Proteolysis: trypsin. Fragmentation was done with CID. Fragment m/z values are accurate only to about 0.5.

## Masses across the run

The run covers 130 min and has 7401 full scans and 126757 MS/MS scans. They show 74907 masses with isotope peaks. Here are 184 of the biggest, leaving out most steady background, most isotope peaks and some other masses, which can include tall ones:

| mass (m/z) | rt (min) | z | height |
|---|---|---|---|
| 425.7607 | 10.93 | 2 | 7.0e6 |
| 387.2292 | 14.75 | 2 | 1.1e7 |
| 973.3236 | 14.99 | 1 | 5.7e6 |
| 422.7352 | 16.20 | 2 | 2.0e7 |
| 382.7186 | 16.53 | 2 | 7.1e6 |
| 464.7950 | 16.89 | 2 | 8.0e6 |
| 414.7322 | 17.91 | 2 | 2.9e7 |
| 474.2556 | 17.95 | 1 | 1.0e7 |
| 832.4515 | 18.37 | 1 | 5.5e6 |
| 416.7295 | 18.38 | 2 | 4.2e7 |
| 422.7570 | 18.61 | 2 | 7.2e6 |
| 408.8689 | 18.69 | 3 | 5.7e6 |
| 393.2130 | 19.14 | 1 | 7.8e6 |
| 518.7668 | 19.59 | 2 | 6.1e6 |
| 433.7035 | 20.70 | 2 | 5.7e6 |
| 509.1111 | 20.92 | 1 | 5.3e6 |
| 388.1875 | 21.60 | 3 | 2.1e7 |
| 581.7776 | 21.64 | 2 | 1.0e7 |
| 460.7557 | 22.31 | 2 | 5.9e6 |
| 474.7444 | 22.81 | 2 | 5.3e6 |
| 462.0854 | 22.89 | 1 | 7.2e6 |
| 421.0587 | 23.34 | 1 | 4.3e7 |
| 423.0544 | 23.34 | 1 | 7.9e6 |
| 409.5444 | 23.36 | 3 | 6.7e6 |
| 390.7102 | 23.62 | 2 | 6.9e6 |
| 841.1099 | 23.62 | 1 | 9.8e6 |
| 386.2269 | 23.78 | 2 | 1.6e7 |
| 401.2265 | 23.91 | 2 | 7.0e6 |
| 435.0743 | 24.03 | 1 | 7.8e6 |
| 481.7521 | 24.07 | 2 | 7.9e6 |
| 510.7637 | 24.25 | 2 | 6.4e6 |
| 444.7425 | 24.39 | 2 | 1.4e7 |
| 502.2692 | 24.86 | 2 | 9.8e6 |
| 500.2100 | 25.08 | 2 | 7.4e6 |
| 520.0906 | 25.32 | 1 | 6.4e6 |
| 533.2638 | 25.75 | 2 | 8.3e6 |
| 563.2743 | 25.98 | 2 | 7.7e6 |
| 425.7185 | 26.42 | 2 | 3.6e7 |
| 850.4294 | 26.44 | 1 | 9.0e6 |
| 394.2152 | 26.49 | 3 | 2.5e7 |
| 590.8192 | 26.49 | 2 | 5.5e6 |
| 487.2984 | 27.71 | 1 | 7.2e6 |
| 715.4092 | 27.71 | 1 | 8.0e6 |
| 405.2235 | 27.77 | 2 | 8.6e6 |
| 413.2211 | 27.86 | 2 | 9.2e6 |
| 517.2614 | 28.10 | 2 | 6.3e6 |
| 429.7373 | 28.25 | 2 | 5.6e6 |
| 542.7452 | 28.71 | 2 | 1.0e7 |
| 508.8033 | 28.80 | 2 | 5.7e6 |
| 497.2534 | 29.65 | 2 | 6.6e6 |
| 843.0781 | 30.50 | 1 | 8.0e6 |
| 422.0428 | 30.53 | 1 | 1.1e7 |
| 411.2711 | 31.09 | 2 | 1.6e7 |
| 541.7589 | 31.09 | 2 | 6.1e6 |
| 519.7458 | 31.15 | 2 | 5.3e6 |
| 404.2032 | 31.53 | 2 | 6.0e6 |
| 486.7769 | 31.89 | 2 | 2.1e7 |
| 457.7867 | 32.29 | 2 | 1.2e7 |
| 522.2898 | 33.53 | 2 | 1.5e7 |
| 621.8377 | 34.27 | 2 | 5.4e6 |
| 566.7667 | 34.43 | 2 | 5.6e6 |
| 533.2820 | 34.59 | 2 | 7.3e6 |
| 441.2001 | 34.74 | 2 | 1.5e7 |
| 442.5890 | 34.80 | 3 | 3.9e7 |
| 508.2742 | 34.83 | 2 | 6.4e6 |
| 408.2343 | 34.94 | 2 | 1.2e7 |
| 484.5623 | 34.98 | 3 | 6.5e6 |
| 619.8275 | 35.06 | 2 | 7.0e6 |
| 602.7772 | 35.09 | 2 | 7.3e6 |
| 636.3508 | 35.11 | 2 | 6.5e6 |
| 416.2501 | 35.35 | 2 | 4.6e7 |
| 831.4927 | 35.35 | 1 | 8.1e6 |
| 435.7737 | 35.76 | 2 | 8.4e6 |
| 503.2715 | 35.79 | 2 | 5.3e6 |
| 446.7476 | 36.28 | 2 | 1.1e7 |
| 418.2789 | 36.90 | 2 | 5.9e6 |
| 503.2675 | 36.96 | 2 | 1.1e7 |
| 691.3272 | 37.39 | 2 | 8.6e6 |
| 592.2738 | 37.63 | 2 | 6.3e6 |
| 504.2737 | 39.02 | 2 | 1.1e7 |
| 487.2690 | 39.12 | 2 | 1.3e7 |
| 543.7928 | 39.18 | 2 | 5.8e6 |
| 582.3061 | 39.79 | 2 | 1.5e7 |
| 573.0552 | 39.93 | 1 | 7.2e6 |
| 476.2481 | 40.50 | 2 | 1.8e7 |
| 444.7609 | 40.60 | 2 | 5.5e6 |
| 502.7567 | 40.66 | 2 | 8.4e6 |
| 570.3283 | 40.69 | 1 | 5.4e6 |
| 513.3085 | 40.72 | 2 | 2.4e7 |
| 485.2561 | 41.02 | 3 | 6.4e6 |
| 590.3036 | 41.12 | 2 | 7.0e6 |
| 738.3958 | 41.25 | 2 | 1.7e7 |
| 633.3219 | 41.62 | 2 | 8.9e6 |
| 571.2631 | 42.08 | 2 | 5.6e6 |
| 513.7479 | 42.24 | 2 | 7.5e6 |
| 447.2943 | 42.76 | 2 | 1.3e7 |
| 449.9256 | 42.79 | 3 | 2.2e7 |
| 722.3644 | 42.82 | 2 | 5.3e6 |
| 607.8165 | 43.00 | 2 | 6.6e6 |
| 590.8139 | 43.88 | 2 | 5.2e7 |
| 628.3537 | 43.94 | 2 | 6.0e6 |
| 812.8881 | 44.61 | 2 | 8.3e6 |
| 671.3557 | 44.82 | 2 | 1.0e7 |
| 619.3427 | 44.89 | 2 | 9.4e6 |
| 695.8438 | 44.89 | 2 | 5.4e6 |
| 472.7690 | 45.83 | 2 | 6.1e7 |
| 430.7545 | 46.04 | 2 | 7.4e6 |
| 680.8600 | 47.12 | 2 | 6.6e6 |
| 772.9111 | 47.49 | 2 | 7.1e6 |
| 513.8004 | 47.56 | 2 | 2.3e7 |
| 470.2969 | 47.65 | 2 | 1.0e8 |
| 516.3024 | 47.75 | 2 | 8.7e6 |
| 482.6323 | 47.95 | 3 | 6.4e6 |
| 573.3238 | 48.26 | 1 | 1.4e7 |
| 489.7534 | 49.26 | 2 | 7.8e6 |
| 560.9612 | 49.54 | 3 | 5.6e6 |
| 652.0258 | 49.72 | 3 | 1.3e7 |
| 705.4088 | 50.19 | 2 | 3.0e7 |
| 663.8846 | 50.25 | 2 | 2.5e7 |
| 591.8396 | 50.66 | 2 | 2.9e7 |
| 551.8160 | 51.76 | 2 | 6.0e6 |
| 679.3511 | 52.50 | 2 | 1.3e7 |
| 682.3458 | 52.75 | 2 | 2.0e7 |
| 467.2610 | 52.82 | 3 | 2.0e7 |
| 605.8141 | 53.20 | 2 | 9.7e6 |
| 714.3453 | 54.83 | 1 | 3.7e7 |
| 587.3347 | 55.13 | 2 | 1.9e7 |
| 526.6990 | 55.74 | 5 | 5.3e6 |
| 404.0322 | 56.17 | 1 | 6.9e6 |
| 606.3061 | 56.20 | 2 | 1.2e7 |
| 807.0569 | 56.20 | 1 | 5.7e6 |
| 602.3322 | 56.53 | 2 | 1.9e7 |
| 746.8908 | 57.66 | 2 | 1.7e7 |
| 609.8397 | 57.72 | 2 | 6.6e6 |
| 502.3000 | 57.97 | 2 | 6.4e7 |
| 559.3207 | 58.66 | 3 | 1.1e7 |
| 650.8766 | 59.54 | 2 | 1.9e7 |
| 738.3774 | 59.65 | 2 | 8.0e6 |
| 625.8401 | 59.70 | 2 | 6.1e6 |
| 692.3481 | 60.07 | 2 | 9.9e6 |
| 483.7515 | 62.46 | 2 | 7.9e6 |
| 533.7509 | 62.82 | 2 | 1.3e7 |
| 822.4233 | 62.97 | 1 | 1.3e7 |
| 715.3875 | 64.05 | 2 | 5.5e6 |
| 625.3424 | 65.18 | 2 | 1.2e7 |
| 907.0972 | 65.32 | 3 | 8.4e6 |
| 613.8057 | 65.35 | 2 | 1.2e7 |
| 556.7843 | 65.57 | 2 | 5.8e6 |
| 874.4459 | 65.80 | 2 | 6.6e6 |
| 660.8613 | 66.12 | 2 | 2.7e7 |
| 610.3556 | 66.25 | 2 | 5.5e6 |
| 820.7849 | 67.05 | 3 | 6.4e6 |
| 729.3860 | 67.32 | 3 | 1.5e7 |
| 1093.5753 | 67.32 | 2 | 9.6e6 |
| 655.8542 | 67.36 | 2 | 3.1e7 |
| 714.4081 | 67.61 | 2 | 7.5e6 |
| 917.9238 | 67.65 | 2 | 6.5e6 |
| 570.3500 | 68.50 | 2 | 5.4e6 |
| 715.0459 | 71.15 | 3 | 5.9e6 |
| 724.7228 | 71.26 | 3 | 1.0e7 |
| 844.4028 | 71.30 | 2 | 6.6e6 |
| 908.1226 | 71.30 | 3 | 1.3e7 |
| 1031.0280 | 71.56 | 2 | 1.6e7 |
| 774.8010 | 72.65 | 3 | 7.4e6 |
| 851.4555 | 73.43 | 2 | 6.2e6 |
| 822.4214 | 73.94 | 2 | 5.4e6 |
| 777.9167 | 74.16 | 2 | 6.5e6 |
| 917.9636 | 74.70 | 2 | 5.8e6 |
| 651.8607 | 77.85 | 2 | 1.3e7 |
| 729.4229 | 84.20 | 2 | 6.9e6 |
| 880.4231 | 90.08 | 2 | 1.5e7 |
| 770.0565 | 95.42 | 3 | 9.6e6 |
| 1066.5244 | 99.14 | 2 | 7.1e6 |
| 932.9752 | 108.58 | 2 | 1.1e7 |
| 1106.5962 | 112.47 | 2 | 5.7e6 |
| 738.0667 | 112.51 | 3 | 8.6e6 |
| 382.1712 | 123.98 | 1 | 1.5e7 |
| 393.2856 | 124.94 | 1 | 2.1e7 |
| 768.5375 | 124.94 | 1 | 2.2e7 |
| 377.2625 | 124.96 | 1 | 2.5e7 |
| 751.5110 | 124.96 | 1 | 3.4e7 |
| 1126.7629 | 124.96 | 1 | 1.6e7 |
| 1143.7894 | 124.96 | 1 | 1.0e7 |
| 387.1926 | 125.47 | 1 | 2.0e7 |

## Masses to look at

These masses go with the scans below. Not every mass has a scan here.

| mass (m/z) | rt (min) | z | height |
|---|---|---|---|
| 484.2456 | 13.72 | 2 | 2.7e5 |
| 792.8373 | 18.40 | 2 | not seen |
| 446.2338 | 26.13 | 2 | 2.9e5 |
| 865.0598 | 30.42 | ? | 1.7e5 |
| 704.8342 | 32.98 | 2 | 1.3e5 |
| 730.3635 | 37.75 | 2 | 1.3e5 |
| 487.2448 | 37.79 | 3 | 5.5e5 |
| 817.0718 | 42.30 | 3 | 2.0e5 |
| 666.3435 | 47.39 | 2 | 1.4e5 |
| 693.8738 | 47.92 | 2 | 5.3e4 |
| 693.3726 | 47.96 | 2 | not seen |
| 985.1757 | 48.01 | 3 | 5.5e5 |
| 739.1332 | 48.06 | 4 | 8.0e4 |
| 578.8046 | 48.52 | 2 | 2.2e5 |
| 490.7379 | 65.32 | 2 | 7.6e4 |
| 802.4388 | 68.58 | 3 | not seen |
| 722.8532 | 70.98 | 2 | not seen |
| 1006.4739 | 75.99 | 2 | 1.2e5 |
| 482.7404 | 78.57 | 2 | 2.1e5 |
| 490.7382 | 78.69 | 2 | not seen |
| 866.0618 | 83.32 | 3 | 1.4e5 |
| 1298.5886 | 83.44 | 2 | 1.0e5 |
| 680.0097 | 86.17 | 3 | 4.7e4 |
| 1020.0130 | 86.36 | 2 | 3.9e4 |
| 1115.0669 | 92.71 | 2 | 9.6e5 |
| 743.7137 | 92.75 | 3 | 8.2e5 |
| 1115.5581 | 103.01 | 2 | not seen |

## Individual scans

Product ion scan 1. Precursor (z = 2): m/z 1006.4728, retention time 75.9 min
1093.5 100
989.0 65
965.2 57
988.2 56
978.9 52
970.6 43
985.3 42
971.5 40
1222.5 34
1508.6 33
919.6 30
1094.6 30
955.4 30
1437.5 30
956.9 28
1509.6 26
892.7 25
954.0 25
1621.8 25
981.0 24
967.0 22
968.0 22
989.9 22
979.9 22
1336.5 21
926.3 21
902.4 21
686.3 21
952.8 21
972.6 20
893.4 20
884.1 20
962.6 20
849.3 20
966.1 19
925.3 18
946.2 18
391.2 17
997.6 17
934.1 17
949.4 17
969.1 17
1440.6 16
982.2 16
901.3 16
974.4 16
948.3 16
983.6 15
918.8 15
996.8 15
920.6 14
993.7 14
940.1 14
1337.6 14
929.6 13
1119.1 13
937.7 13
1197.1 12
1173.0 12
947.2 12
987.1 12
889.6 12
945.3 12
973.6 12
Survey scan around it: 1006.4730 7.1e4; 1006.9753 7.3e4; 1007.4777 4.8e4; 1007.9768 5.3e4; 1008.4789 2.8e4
Possible sequences:
  NLYIATNEPFYNYFDK - confident, 99%
What each peak is: 686.3 y5, 849.3 y6, 1093.5 y8, 1222.5 y9, 1336.5 y10, 1437.5 y11, 1508.6 y12, 1621.8 y13, 949.4 y15++, 391.2 b3, 919.6 b8, 1440.6 b12, 901.3 b8-H2O, 902.4 b8-NH3, 997.6 p-H2O++, 920.6 b8 iso1, 1094.6 y8 iso1, 1337.6 y10 iso1, 1509.6 y12 iso1

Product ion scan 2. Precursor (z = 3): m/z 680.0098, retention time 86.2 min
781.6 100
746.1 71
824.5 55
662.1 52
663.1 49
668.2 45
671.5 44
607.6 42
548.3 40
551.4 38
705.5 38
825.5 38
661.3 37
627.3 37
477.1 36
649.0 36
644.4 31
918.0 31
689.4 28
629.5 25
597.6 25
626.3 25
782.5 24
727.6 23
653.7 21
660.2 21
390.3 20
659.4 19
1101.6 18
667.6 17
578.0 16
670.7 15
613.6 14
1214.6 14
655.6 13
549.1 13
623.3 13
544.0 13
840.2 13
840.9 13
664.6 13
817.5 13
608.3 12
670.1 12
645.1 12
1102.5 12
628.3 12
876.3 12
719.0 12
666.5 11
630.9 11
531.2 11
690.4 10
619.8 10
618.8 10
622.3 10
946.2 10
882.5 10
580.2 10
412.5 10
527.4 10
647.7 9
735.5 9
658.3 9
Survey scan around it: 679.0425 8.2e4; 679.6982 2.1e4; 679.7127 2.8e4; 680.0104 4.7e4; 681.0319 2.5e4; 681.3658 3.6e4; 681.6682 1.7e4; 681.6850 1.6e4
Possible sequences:
  LGETQDIAMAALYLASDAGK - fairly confident, 90%
What each peak is: 390.3 y4, 477.1 y5, 548.3 y6, 661.3 y7, 824.5 y8, 644.4 b6, 1101.6 b11, 551.4 b11++, 1214.6 b12, 607.6 b12++, 746.1 b14++, 781.6 b15++, 882.5 b17++, 918.0 b18++, 626.3 b6-H2O, 627.3 b6-NH3, 549.1 y6 iso1, 628.3 b6-NH3 iso1, 825.5 y8 iso1, 1102.5 b11 iso1

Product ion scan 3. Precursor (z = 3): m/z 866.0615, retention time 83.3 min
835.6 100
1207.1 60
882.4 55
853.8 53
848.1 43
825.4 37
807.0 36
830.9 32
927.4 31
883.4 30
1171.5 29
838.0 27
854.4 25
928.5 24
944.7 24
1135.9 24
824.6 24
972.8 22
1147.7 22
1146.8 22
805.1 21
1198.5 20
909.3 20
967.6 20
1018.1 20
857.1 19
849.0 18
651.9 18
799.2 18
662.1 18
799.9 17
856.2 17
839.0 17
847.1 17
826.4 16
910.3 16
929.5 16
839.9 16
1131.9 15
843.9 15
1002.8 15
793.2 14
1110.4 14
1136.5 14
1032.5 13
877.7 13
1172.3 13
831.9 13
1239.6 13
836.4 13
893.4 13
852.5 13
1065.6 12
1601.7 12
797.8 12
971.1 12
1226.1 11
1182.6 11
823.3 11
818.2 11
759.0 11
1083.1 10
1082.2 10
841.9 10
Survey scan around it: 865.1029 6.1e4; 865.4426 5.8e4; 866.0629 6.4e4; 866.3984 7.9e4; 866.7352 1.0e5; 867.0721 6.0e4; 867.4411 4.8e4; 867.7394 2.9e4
Possible sequences:
  TNSDGSFFAGPLYEDIGYEVEASK - confident, 99%
What each peak is: 825.4 y7, 882.4 y8, 1110.4 y10, 1239.6 y11, 807.0 y14++, 835.6 y15++, 944.7 y17++, 1018.1 y18++, 1147.7 y21++, 856.2 b8, 927.4 b9, 1601.7 b15, 1032.5 b19++, 1082.2 b20++, 1146.8 b21++, 909.3 b9-H2O, 826.4 y7 iso1, 883.4 y8 iso1

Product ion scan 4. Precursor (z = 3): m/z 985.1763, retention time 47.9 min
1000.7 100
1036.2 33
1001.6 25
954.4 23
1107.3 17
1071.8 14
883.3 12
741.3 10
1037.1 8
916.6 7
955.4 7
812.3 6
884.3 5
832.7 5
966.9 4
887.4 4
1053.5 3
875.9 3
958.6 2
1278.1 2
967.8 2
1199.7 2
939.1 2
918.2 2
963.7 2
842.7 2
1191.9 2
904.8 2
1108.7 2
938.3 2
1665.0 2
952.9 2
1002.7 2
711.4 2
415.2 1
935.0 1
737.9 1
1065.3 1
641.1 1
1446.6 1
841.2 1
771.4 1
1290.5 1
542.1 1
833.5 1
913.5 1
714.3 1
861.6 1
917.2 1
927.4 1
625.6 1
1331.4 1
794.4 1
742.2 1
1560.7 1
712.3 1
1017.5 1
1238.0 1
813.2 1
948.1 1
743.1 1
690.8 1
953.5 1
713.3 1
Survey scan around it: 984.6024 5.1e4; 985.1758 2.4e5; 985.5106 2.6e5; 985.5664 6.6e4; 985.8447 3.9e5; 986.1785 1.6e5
Possible sequences:
  [Acetyl]-AESPENAAAAPAPAPPAAAAPAPAPKPSPPAR - fairly confident, 90%
What each peak is: 832.7 y18++, 916.6 y20++, 1000.7 y22++, 1036.2 y23++, 1071.8 y24++, 1107.3 y25++, 1199.7 y27++, 741.3 b7, 812.3 b8, 883.3 b9, 954.4 b10, 1053.5 b24++, 875.9 b20-H2O++, 742.2 b7 iso1, 813.2 b8 iso1, 884.3 b9 iso1, 955.4 b10 iso1

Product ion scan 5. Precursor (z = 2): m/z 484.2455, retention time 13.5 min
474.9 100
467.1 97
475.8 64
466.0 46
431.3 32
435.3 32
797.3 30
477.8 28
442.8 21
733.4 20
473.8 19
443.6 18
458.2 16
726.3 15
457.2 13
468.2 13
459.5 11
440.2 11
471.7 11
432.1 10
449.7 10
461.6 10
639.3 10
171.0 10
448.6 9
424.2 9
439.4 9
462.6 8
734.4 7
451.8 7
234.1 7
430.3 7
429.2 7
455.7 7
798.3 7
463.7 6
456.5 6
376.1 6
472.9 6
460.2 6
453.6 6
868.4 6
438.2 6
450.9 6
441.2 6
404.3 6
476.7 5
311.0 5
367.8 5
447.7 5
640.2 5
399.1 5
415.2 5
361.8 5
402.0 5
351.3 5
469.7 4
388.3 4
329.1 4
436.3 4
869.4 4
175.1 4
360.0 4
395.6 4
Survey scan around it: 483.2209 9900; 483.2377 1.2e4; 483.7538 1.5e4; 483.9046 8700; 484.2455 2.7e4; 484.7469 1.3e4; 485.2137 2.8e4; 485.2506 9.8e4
Possible sequences:
  VAASGAYSNK - confident, 98%
What each peak is: 639.3 y6, 726.3 y7, 797.3 y8, 868.4 y9, 171.0 b2, 329.1 b4, 457.2 b6, 474.9 p-H2O++, 640.2 y6 iso1, 798.3 y8 iso1, 869.4 y9 iso1

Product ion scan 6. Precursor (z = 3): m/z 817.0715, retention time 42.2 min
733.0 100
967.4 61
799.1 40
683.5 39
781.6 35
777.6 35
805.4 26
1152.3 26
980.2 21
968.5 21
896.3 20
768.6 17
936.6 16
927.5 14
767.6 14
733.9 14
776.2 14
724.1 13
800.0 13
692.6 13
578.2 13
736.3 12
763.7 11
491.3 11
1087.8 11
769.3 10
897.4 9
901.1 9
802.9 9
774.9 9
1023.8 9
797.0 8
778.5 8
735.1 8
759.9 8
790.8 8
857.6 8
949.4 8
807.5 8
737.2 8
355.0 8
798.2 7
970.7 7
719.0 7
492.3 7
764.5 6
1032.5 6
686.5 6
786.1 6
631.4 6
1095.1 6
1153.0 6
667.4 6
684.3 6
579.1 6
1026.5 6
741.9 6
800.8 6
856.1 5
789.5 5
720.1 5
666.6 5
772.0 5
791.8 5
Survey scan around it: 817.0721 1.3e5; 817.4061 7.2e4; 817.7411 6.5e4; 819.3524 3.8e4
Possible sequences:
  YVTAQVIHTPTATVAC[Carbamidomethyl]SASSQEK - confident, 99%
What each peak is: 491.3 y4, 578.2 y5, 736.3 y7, 896.3 y8, 967.4 y9, 719.0 y14++, 769.3 y15++, 692.6 b13++, 741.9 b14++, 777.6 b15++, 857.6 b16++, 901.1 b17++, 936.6 b18++, 980.2 b19++, 1023.8 b20++, 1087.8 b21++, 1152.3 b22++, 631.4 y6-H2O, 949.4 y9-H2O, 683.5 b13-H2O++, 733.0 b14-H2O++, 768.6 b15-H2O++, 927.5 b18-H2O++, 579.1 y5 iso1, 737.2 y7 iso1, 897.4 y8 iso1, 968.5 y9 iso1

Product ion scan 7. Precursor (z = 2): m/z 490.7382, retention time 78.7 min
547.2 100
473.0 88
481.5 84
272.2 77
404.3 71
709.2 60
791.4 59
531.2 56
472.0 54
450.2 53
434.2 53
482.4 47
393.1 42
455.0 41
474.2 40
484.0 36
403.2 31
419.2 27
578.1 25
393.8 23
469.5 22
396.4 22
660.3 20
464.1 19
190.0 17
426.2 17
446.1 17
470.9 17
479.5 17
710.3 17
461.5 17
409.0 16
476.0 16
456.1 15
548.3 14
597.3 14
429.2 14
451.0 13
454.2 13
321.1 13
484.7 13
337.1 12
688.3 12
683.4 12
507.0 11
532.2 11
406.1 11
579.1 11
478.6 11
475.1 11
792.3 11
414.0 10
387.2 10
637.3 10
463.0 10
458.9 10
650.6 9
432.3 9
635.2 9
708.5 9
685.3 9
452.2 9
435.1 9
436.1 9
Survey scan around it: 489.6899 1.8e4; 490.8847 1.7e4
Possible sequences:
  [Acetyl]-M[Oxidation]FLGAMPR - confident, 98%
What each peak is: 272.2 y2, 403.2 y3, 474.2 y4, 531.2 y5, 791.4 y7, 190.0 b1, 337.1 b2, 450.2 b3, 709.2 b6, 481.5 p-H2O++, 451.0 b3 iso1, 475.1 y4 iso1, 532.2 y5 iso1, 710.3 b6 iso1, 792.3 y7 iso1

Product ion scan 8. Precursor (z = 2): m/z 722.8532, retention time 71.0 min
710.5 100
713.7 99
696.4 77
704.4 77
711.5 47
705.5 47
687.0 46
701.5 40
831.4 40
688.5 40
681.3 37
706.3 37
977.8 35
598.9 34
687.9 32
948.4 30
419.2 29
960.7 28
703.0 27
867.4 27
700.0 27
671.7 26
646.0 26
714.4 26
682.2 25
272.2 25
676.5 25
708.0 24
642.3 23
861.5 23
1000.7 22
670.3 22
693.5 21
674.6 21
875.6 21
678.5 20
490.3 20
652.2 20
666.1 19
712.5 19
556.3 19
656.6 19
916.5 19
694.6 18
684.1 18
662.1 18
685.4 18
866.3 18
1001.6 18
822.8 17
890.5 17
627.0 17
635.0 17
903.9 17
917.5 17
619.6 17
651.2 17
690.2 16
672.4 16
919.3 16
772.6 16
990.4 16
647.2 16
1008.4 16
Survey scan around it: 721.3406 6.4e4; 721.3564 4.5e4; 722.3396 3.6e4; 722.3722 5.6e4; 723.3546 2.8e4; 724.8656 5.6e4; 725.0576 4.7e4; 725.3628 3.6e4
Possible sequences:
  TFTFSQGWAFPR - confident, 99%
What each peak is: 272.2 y2, 419.2 y3, 490.3 y4, 676.5 y5, 861.5 y7, 948.4 y8, 598.9 y10++, 672.4 y11++, 1008.4 b9-H2O, 556.3 a5, 713.7 p-H2O++

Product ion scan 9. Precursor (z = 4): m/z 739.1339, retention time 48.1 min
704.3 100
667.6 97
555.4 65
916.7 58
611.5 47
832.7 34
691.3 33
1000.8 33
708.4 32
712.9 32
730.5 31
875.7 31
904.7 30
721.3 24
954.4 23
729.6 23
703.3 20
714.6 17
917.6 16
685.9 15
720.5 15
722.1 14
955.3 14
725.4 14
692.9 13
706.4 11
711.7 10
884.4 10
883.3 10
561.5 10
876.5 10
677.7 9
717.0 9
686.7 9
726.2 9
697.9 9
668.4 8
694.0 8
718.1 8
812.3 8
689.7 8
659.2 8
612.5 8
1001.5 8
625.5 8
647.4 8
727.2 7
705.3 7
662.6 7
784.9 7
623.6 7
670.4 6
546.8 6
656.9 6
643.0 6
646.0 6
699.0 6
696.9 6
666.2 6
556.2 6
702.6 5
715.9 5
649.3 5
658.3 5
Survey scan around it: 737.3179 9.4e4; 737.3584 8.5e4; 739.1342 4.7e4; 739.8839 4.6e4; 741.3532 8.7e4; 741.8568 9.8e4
Possible sequences:
  [Acetyl]-AESPENAAAAPAPAPPAAAAPAPAPKPSPPAR - tentative, 45%
What each peak is: 832.7 y18++, 555.4 y18+++, 916.7 y20++, 611.5 y20+++, 1000.8 y22++, 667.6 y22+++, 691.3 y23+++, 875.7 y29+++, 670.4 b6, 812.3 b8, 883.3 b9, 954.4 b10, 955.3 b10 iso1

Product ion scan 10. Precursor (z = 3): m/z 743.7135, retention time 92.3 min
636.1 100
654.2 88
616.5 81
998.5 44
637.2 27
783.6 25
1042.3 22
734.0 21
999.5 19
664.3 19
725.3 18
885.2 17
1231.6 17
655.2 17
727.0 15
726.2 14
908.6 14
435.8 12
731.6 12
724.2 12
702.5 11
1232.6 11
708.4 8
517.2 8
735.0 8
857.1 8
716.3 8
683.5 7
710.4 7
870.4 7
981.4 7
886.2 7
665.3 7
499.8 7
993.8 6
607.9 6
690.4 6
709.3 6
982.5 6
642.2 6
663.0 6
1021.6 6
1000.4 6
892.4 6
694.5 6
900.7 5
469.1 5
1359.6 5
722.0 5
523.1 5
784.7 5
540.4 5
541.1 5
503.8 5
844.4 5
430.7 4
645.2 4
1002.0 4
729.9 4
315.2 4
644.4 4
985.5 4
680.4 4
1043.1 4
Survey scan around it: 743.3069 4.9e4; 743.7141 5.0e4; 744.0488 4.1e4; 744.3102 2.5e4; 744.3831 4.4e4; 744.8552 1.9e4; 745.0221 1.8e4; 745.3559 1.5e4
Possible sequences:
  NEAVDLENIPIEEVFEQLK - confident, 99%
What each peak is: 517.2 y4, 664.3 y5, 892.4 y7, 1021.6 y8, 1231.6 y10, 616.5 y10++, 729.9 y12++, 908.6 y15++, 315.2 b3, 642.2 b6, 885.2 b8, 998.5 b9, 499.8 b9++, 734.0 b13++, 783.6 b14++, 1042.3 b18++, 981.4 b9-NH3, 725.3 b13-H2O++ or b13-NH3++, 665.3 y5 iso1, 886.2 b8 iso1, 999.5 b9 iso1, 1232.6 y10 iso1

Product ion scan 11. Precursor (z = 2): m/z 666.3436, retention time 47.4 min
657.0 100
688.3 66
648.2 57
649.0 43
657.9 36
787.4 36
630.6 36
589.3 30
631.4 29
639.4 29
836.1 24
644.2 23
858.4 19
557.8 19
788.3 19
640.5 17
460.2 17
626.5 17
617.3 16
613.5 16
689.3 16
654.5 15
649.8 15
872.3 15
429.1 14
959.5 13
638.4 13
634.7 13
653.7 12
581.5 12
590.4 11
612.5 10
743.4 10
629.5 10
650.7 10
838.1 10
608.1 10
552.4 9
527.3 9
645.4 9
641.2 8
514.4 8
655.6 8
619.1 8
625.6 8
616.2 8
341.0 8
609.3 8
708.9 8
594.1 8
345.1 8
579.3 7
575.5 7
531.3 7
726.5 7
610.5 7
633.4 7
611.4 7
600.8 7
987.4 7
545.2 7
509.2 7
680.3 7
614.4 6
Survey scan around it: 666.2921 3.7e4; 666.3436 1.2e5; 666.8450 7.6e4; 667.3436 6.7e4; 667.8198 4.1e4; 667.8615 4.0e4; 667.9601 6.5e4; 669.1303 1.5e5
Possible sequences:
  LDGSTAVVEDIGR - confident, 99%
What each peak is: 460.2 y4, 589.3 y5, 688.3 y6, 787.4 y7, 858.4 y8, 959.5 y9, 552.4 y11++, 545.2 b6, 644.2 b7, 743.4 b8, 987.4 b10, 600.8 y12-H2O++, 527.3 b6-H2O, 657.0 p-H2O++, 590.4 y5 iso1, 689.3 y6 iso1, 788.3 y7 iso1

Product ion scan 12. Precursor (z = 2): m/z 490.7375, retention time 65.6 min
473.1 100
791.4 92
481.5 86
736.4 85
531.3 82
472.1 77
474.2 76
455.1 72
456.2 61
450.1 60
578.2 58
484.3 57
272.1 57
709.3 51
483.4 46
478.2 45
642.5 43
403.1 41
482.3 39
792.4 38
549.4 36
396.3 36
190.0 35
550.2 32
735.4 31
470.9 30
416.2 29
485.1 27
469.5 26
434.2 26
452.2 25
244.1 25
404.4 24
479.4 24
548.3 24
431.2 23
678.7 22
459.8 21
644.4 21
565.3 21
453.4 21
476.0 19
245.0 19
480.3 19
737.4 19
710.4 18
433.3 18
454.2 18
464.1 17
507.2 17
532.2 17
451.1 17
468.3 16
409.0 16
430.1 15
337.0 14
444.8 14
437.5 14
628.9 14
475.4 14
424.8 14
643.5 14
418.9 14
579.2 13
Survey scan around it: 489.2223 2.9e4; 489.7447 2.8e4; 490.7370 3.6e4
The same precursor as scan 7, but 13 min earlier. The peaks in common include that scan's b2, b3, b6, y2, y3, y4, y5 and y7.
Possible sequences:
  [Acetyl]-M[Oxidation]FLGAMPR - confident, 99%
What each peak is: 272.1 y2, 403.1 y3, 474.2 y4, 531.3 y5, 644.4 y6, 791.4 y7, 396.3 y7++, 190.0 b1, 337.0 b2, 450.1 b3, 507.2 b4, 578.2 b5, 709.3 b6, 481.5 p-H2O++, 451.1 b3 iso1, 532.2 y5 iso1, 579.2 b5 iso1, 710.4 b6 iso1, 792.4 y7 iso1

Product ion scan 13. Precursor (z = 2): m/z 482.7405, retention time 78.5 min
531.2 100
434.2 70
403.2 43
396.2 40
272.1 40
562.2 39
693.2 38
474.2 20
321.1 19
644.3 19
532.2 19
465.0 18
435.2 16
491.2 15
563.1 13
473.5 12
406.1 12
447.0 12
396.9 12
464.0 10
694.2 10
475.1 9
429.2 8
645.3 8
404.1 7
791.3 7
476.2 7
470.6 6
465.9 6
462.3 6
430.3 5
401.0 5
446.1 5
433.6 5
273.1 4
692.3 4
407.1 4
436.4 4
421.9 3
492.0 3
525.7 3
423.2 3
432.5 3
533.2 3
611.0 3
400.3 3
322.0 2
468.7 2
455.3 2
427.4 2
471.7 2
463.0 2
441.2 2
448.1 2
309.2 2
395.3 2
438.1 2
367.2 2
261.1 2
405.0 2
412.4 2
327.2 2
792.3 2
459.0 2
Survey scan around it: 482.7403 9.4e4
Compared with scan 12, this peptide measures about 15.99 Da lighter. Recurring here: that scan's y2, y3, y4, y5, y6, y7 and y7++. Moved by the same mass: scan 12's b2 to 321.1, b3 to 434.2, b4 to 491.2, b5 to 562.2, b6 to 693.2.
Possible sequences:
  [Acetyl]-MFLGAMPR - confident, 99%
What each peak is: 272.1 y2, 403.2 y3, 474.2 y4, 531.2 y5, 644.3 y6, 791.3 y7, 396.2 y7++, 321.1 b2, 434.2 b3, 491.2 b4, 562.2 b5, 693.2 b6, 406.1 a3, 404.1 y3 iso1, 435.2 b3 iso1, 492.0 b4 iso1, 532.2 y5 iso1, 563.1 b5 iso1, 645.3 y6 iso1, 694.2 b6 iso1, 792.3 y7 iso1

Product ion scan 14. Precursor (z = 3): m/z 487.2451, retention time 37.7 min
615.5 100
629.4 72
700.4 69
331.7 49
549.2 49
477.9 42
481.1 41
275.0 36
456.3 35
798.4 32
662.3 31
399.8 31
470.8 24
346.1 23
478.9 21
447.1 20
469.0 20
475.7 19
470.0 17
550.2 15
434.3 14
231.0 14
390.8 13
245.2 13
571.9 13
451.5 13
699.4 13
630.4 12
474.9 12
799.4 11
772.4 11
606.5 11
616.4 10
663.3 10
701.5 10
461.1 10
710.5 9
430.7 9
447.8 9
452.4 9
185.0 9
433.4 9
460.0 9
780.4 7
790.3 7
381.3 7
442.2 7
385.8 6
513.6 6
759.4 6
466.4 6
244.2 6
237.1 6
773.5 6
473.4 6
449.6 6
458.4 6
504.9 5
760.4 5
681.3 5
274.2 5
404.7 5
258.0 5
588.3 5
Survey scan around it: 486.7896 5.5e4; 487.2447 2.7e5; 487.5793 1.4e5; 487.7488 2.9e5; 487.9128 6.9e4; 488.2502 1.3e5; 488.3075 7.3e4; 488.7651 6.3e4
Possible sequences:
  DDSGKPVVLDC[Carbamidomethyl]VR - confident, 99%
What each peak is: 274.2 y2, 434.3 y3, 549.2 y4, 662.3 y5, 331.7 y5++, 381.3 y6++, 430.7 y7++, 571.9 y10++, 615.5 y11++, 231.0 b2, 699.4 b7, 798.4 b8, 399.8 b8++, 456.3 b9++, 606.5 y11-H2O++, 681.3 b7-H2O, 780.4 b8-H2O, 390.8 b8-H2O++, 504.9 b10-H2O++, 550.2 y4 iso1, 663.3 y5 iso1, 799.4 b8 iso1

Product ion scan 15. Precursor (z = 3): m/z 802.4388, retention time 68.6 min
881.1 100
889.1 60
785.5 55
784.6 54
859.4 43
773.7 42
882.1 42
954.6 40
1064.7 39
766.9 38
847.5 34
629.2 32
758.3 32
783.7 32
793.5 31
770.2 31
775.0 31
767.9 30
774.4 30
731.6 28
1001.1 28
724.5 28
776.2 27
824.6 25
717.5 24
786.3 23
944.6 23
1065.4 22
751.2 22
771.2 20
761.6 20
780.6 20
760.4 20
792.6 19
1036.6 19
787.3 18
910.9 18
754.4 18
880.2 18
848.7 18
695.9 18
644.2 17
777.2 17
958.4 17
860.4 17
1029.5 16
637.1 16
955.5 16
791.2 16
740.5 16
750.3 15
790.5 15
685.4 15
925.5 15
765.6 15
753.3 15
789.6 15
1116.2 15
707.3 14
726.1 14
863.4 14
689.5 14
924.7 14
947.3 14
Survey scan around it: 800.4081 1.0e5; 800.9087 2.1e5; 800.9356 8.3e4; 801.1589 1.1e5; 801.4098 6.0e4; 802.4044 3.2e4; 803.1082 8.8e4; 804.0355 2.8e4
Possible sequences:
  LRQEILAVLGPDAAVTEPDLER - fairly confident, 90%
What each peak is: 629.2 y5, 758.3 y6, 859.4 y7, 958.4 y8, 1029.5 y9, 685.4 y13++, 1036.6 b9, 724.5 b14++, 889.1 b17++, 1116.2 b21++, 824.6 b7 or b16++, 860.4 y7 iso1

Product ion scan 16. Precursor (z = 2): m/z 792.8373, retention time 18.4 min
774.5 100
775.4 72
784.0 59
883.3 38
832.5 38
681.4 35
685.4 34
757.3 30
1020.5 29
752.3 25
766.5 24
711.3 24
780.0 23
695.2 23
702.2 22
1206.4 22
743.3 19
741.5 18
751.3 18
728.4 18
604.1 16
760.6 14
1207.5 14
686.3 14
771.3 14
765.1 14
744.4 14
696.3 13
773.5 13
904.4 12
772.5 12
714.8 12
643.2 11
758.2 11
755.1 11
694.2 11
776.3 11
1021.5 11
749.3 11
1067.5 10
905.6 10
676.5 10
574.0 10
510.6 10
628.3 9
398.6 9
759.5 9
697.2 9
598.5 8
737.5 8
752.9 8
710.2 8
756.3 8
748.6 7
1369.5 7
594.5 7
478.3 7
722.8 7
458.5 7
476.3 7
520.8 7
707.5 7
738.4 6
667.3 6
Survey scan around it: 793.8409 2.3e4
Possible sequences:
  SQYGEHSDYQQSR - confident, 99%
What each peak is: 681.4 y5, 398.6 y6++, 883.3 y7, 1020.5 y8, 510.6 y8++, 1206.4 y10, 1369.5 y11, 685.4 y11++, 749.3 y12++, 702.2 b6, 904.4 b8, 1067.5 b9, 771.3 b7-H2O, 784.0 p-H2O++, 1021.5 y8 iso1, 1207.5 y10 iso1

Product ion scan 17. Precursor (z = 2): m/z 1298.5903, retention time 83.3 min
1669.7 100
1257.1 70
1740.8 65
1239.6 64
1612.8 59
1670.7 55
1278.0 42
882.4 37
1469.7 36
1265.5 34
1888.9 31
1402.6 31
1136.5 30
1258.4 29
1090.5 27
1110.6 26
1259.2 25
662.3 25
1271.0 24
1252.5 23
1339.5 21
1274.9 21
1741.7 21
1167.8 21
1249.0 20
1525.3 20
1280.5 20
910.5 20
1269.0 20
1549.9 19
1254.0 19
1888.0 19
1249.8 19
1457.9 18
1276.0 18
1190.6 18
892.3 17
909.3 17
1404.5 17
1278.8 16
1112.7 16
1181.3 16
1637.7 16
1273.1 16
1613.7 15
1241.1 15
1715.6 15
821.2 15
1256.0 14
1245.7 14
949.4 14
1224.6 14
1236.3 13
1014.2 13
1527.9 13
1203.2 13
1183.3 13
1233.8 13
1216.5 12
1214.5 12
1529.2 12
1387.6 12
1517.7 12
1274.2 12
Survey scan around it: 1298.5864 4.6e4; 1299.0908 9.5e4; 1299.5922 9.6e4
The same neutral mass as scan 3, in a different charge state and at about the same time. Recurring here: that scan's y8, y10 and y11.
Possible sequences:
  TNSDGSFFAGPLYEDIGYEVEASK - fairly confident, 90%
What each peak is: 662.3 y6, 882.4 y8, 1110.6 y10, 1239.6 y11, 1402.6 y12, 1612.8 y14, 1669.7 y15, 1740.8 y16, 1888.0 y17, 909.3 b9-H2O, 1339.5 b13-H2O, 1613.7 y14 iso1, 1670.7 y15 iso1, 1741.7 y16 iso1

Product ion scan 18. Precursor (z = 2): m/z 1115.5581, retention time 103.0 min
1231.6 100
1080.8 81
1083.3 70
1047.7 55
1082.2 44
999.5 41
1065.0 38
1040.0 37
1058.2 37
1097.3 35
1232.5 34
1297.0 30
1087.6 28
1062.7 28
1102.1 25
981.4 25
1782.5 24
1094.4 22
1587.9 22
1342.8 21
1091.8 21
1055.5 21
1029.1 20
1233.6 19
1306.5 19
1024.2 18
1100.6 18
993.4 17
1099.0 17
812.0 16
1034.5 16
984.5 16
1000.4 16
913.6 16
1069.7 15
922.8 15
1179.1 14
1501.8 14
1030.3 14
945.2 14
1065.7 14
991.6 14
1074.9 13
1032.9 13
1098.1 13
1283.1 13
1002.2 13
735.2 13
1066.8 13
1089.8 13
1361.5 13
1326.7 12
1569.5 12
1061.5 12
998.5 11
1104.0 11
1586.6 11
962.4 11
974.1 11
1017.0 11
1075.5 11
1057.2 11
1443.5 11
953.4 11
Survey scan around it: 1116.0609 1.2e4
Possible sequences: no confident match

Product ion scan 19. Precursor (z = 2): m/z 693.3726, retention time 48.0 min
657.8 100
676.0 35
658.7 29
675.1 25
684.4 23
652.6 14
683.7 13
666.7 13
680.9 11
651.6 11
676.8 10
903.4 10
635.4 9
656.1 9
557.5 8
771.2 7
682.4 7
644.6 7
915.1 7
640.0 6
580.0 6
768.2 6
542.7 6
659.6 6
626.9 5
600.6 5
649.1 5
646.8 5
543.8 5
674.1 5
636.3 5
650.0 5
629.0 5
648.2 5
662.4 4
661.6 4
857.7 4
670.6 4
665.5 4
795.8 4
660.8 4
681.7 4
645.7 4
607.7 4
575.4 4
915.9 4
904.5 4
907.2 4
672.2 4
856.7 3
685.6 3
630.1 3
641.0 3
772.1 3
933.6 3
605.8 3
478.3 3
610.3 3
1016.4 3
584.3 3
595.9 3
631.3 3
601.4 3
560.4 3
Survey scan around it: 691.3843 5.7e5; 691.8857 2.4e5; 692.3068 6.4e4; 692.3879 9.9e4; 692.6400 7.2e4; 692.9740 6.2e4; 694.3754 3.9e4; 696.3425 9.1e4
Possible sequences:
  QVAALGDGVSLEAR - tentative, 60%
What each peak is: 575.4 y5, 903.4 y9, 684.4 p-H2O++, 904.5 y9 iso1

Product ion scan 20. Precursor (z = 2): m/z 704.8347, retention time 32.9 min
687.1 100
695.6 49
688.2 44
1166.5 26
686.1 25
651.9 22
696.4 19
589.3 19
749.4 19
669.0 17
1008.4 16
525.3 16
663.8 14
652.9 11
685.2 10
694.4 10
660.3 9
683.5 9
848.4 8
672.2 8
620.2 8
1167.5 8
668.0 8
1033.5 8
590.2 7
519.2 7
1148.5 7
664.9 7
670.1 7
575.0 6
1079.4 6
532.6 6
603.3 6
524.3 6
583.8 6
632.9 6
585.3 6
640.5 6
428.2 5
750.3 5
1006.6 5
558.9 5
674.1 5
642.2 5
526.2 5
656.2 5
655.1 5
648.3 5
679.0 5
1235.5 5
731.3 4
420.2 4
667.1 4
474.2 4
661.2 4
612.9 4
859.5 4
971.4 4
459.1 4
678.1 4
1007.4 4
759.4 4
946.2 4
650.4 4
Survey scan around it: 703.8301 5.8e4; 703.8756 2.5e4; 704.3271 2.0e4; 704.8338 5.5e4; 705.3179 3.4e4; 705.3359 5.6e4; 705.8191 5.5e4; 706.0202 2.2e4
Possible sequences:
  LESAC[Carbamidomethyl]VETVESGK - confident, 99%
What each peak is: 420.2 y4, 519.2 y5, 620.2 y6, 749.4 y7, 848.4 y8, 1008.4 y9, 1079.4 y10, 1166.5 y11, 583.8 y11++, 648.3 y12++, 660.3 b6, 603.3 y6-NH3, 731.3 y7-H2O, 1148.5 y11-H2O, 642.2 b6-H2O, 971.4 b9-H2O, 695.6 p-H2O++, 661.2 b6 iso1, 750.3 y7 iso1, 1167.5 y11 iso1

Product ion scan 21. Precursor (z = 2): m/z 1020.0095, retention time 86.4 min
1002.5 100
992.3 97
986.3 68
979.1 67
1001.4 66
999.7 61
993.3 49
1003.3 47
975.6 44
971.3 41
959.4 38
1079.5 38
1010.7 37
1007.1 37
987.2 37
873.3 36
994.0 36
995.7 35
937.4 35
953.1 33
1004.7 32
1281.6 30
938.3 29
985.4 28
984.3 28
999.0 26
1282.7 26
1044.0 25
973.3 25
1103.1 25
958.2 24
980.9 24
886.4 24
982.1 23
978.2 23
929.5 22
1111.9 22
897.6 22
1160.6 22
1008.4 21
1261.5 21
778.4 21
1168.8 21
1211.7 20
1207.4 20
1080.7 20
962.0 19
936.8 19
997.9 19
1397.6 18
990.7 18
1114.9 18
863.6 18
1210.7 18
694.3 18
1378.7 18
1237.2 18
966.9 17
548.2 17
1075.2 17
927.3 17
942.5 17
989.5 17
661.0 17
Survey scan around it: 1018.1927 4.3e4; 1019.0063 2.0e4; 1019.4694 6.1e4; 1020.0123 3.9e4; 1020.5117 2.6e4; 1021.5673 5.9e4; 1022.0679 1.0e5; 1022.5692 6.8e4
Possible sequences:
  LGETQDIAMAALYLASDAGK selected as M+1 - tentative, 55%
What each peak is: 548.2 y6, 937.4 y9, 1008.4 y10, 1079.5 y11, 1210.7 y12, 1281.6 y13, 959.4 b9, 942.5 b9-NH3, 1010.7 p-H2O++, 1080.7 y11 iso1, 1282.7 y13 iso1

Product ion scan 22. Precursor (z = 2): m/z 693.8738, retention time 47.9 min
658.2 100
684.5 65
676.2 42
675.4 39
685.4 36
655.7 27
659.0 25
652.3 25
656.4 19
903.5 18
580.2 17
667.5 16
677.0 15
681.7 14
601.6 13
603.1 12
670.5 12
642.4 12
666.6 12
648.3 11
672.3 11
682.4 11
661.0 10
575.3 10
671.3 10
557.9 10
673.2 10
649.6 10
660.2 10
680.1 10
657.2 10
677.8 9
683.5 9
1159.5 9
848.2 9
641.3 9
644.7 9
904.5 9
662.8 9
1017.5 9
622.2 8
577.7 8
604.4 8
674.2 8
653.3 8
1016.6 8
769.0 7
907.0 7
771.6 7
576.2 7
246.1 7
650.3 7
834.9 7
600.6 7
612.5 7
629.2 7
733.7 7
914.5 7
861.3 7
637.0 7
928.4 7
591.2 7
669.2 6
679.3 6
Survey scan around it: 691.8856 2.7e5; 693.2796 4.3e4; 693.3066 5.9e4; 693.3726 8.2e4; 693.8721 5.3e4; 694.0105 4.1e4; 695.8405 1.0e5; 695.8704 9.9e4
Possible sequences:
  QVAALGDGVSLEAR selected as M+1 - leaning, 80%
What each peak is: 246.1 y2, 575.3 y5, 903.5 y9, 1016.6 y10, 656.4 y6-H2O, 684.5 p-H2O++, 904.5 y9 iso1

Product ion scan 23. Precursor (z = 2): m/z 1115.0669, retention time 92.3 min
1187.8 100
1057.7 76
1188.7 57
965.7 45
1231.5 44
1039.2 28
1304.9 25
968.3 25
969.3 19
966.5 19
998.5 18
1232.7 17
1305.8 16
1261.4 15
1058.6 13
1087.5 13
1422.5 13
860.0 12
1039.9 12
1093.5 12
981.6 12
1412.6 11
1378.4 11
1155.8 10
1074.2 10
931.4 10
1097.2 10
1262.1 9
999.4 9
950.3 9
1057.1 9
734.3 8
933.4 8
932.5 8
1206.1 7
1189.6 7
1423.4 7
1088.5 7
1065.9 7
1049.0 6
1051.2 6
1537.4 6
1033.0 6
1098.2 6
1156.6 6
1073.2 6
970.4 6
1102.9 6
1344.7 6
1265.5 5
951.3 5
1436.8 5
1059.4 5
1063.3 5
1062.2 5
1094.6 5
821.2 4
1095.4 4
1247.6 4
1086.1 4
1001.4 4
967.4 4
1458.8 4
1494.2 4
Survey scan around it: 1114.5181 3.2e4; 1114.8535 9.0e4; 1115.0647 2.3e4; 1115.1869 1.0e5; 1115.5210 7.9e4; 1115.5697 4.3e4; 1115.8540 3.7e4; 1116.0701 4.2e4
Possible sequences:
  NEAVDLENIPIEEVFEQLK - fairly confident, 90%
What each peak is: 1231.5 y10, 1344.7 y11, 1458.8 y12, 998.5 b9, 981.6 b9-NH3, 999.4 b9 iso1, 1232.7 y10 iso1

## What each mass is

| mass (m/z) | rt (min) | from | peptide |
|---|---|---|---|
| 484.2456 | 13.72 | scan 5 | VAASGAYSNK |
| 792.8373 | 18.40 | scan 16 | SQYGEHSDYQQSR |
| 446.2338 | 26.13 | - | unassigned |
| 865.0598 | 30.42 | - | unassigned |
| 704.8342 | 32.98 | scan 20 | LESAC[Carbamidomethyl]VETVESGK |
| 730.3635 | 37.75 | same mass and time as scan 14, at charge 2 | DDSGKPVVLDC[Carbamidomethyl]VR |
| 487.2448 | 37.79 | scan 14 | DDSGKPVVLDC[Carbamidomethyl]VR |
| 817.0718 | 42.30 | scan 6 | YVTAQVIHTPTATVAC[Carbamidomethyl]SASSQEK |
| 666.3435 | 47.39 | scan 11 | LDGSTAVVEDIGR |
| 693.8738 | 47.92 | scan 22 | QVAALGDGVSLEAR selected as M+1 (uncertain) |
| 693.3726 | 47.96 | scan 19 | QVAALGDGVSLEAR (uncertain) |
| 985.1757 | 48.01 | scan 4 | [Acetyl]-AESPENAAAAPAPAPPAAAAPAPAPKPSPPAR |
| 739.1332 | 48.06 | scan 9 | [Acetyl]-AESPENAAAAPAPAPPAAAAPAPAPKPSPPAR (only a guess) |
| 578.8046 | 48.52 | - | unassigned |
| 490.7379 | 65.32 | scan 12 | [Acetyl]-M[Oxidation]FLGAMPR |
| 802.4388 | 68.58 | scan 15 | LRQEILAVLGPDAAVTEPDLER |
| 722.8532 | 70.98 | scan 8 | TFTFSQGWAFPR |
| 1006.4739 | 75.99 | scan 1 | NLYIATNEPFYNYFDK |
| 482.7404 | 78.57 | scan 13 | [Acetyl]-MFLGAMPR |
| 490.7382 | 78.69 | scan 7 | [Acetyl]-M[Oxidation]FLGAMPR |
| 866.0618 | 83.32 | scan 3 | TNSDGSFFAGPLYEDIGYEVEASK |
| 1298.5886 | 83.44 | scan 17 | TNSDGSFFAGPLYEDIGYEVEASK |
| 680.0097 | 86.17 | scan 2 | LGETQDIAMAALYLASDAGK |
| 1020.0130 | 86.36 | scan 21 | LGETQDIAMAALYLASDAGK selected as M+1 (uncertain) |
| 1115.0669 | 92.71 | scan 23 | NEAVDLENIPIEEVFEQLK |
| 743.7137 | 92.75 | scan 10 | NEAVDLENIPIEEVFEQLK |
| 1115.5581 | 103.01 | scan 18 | unassigned |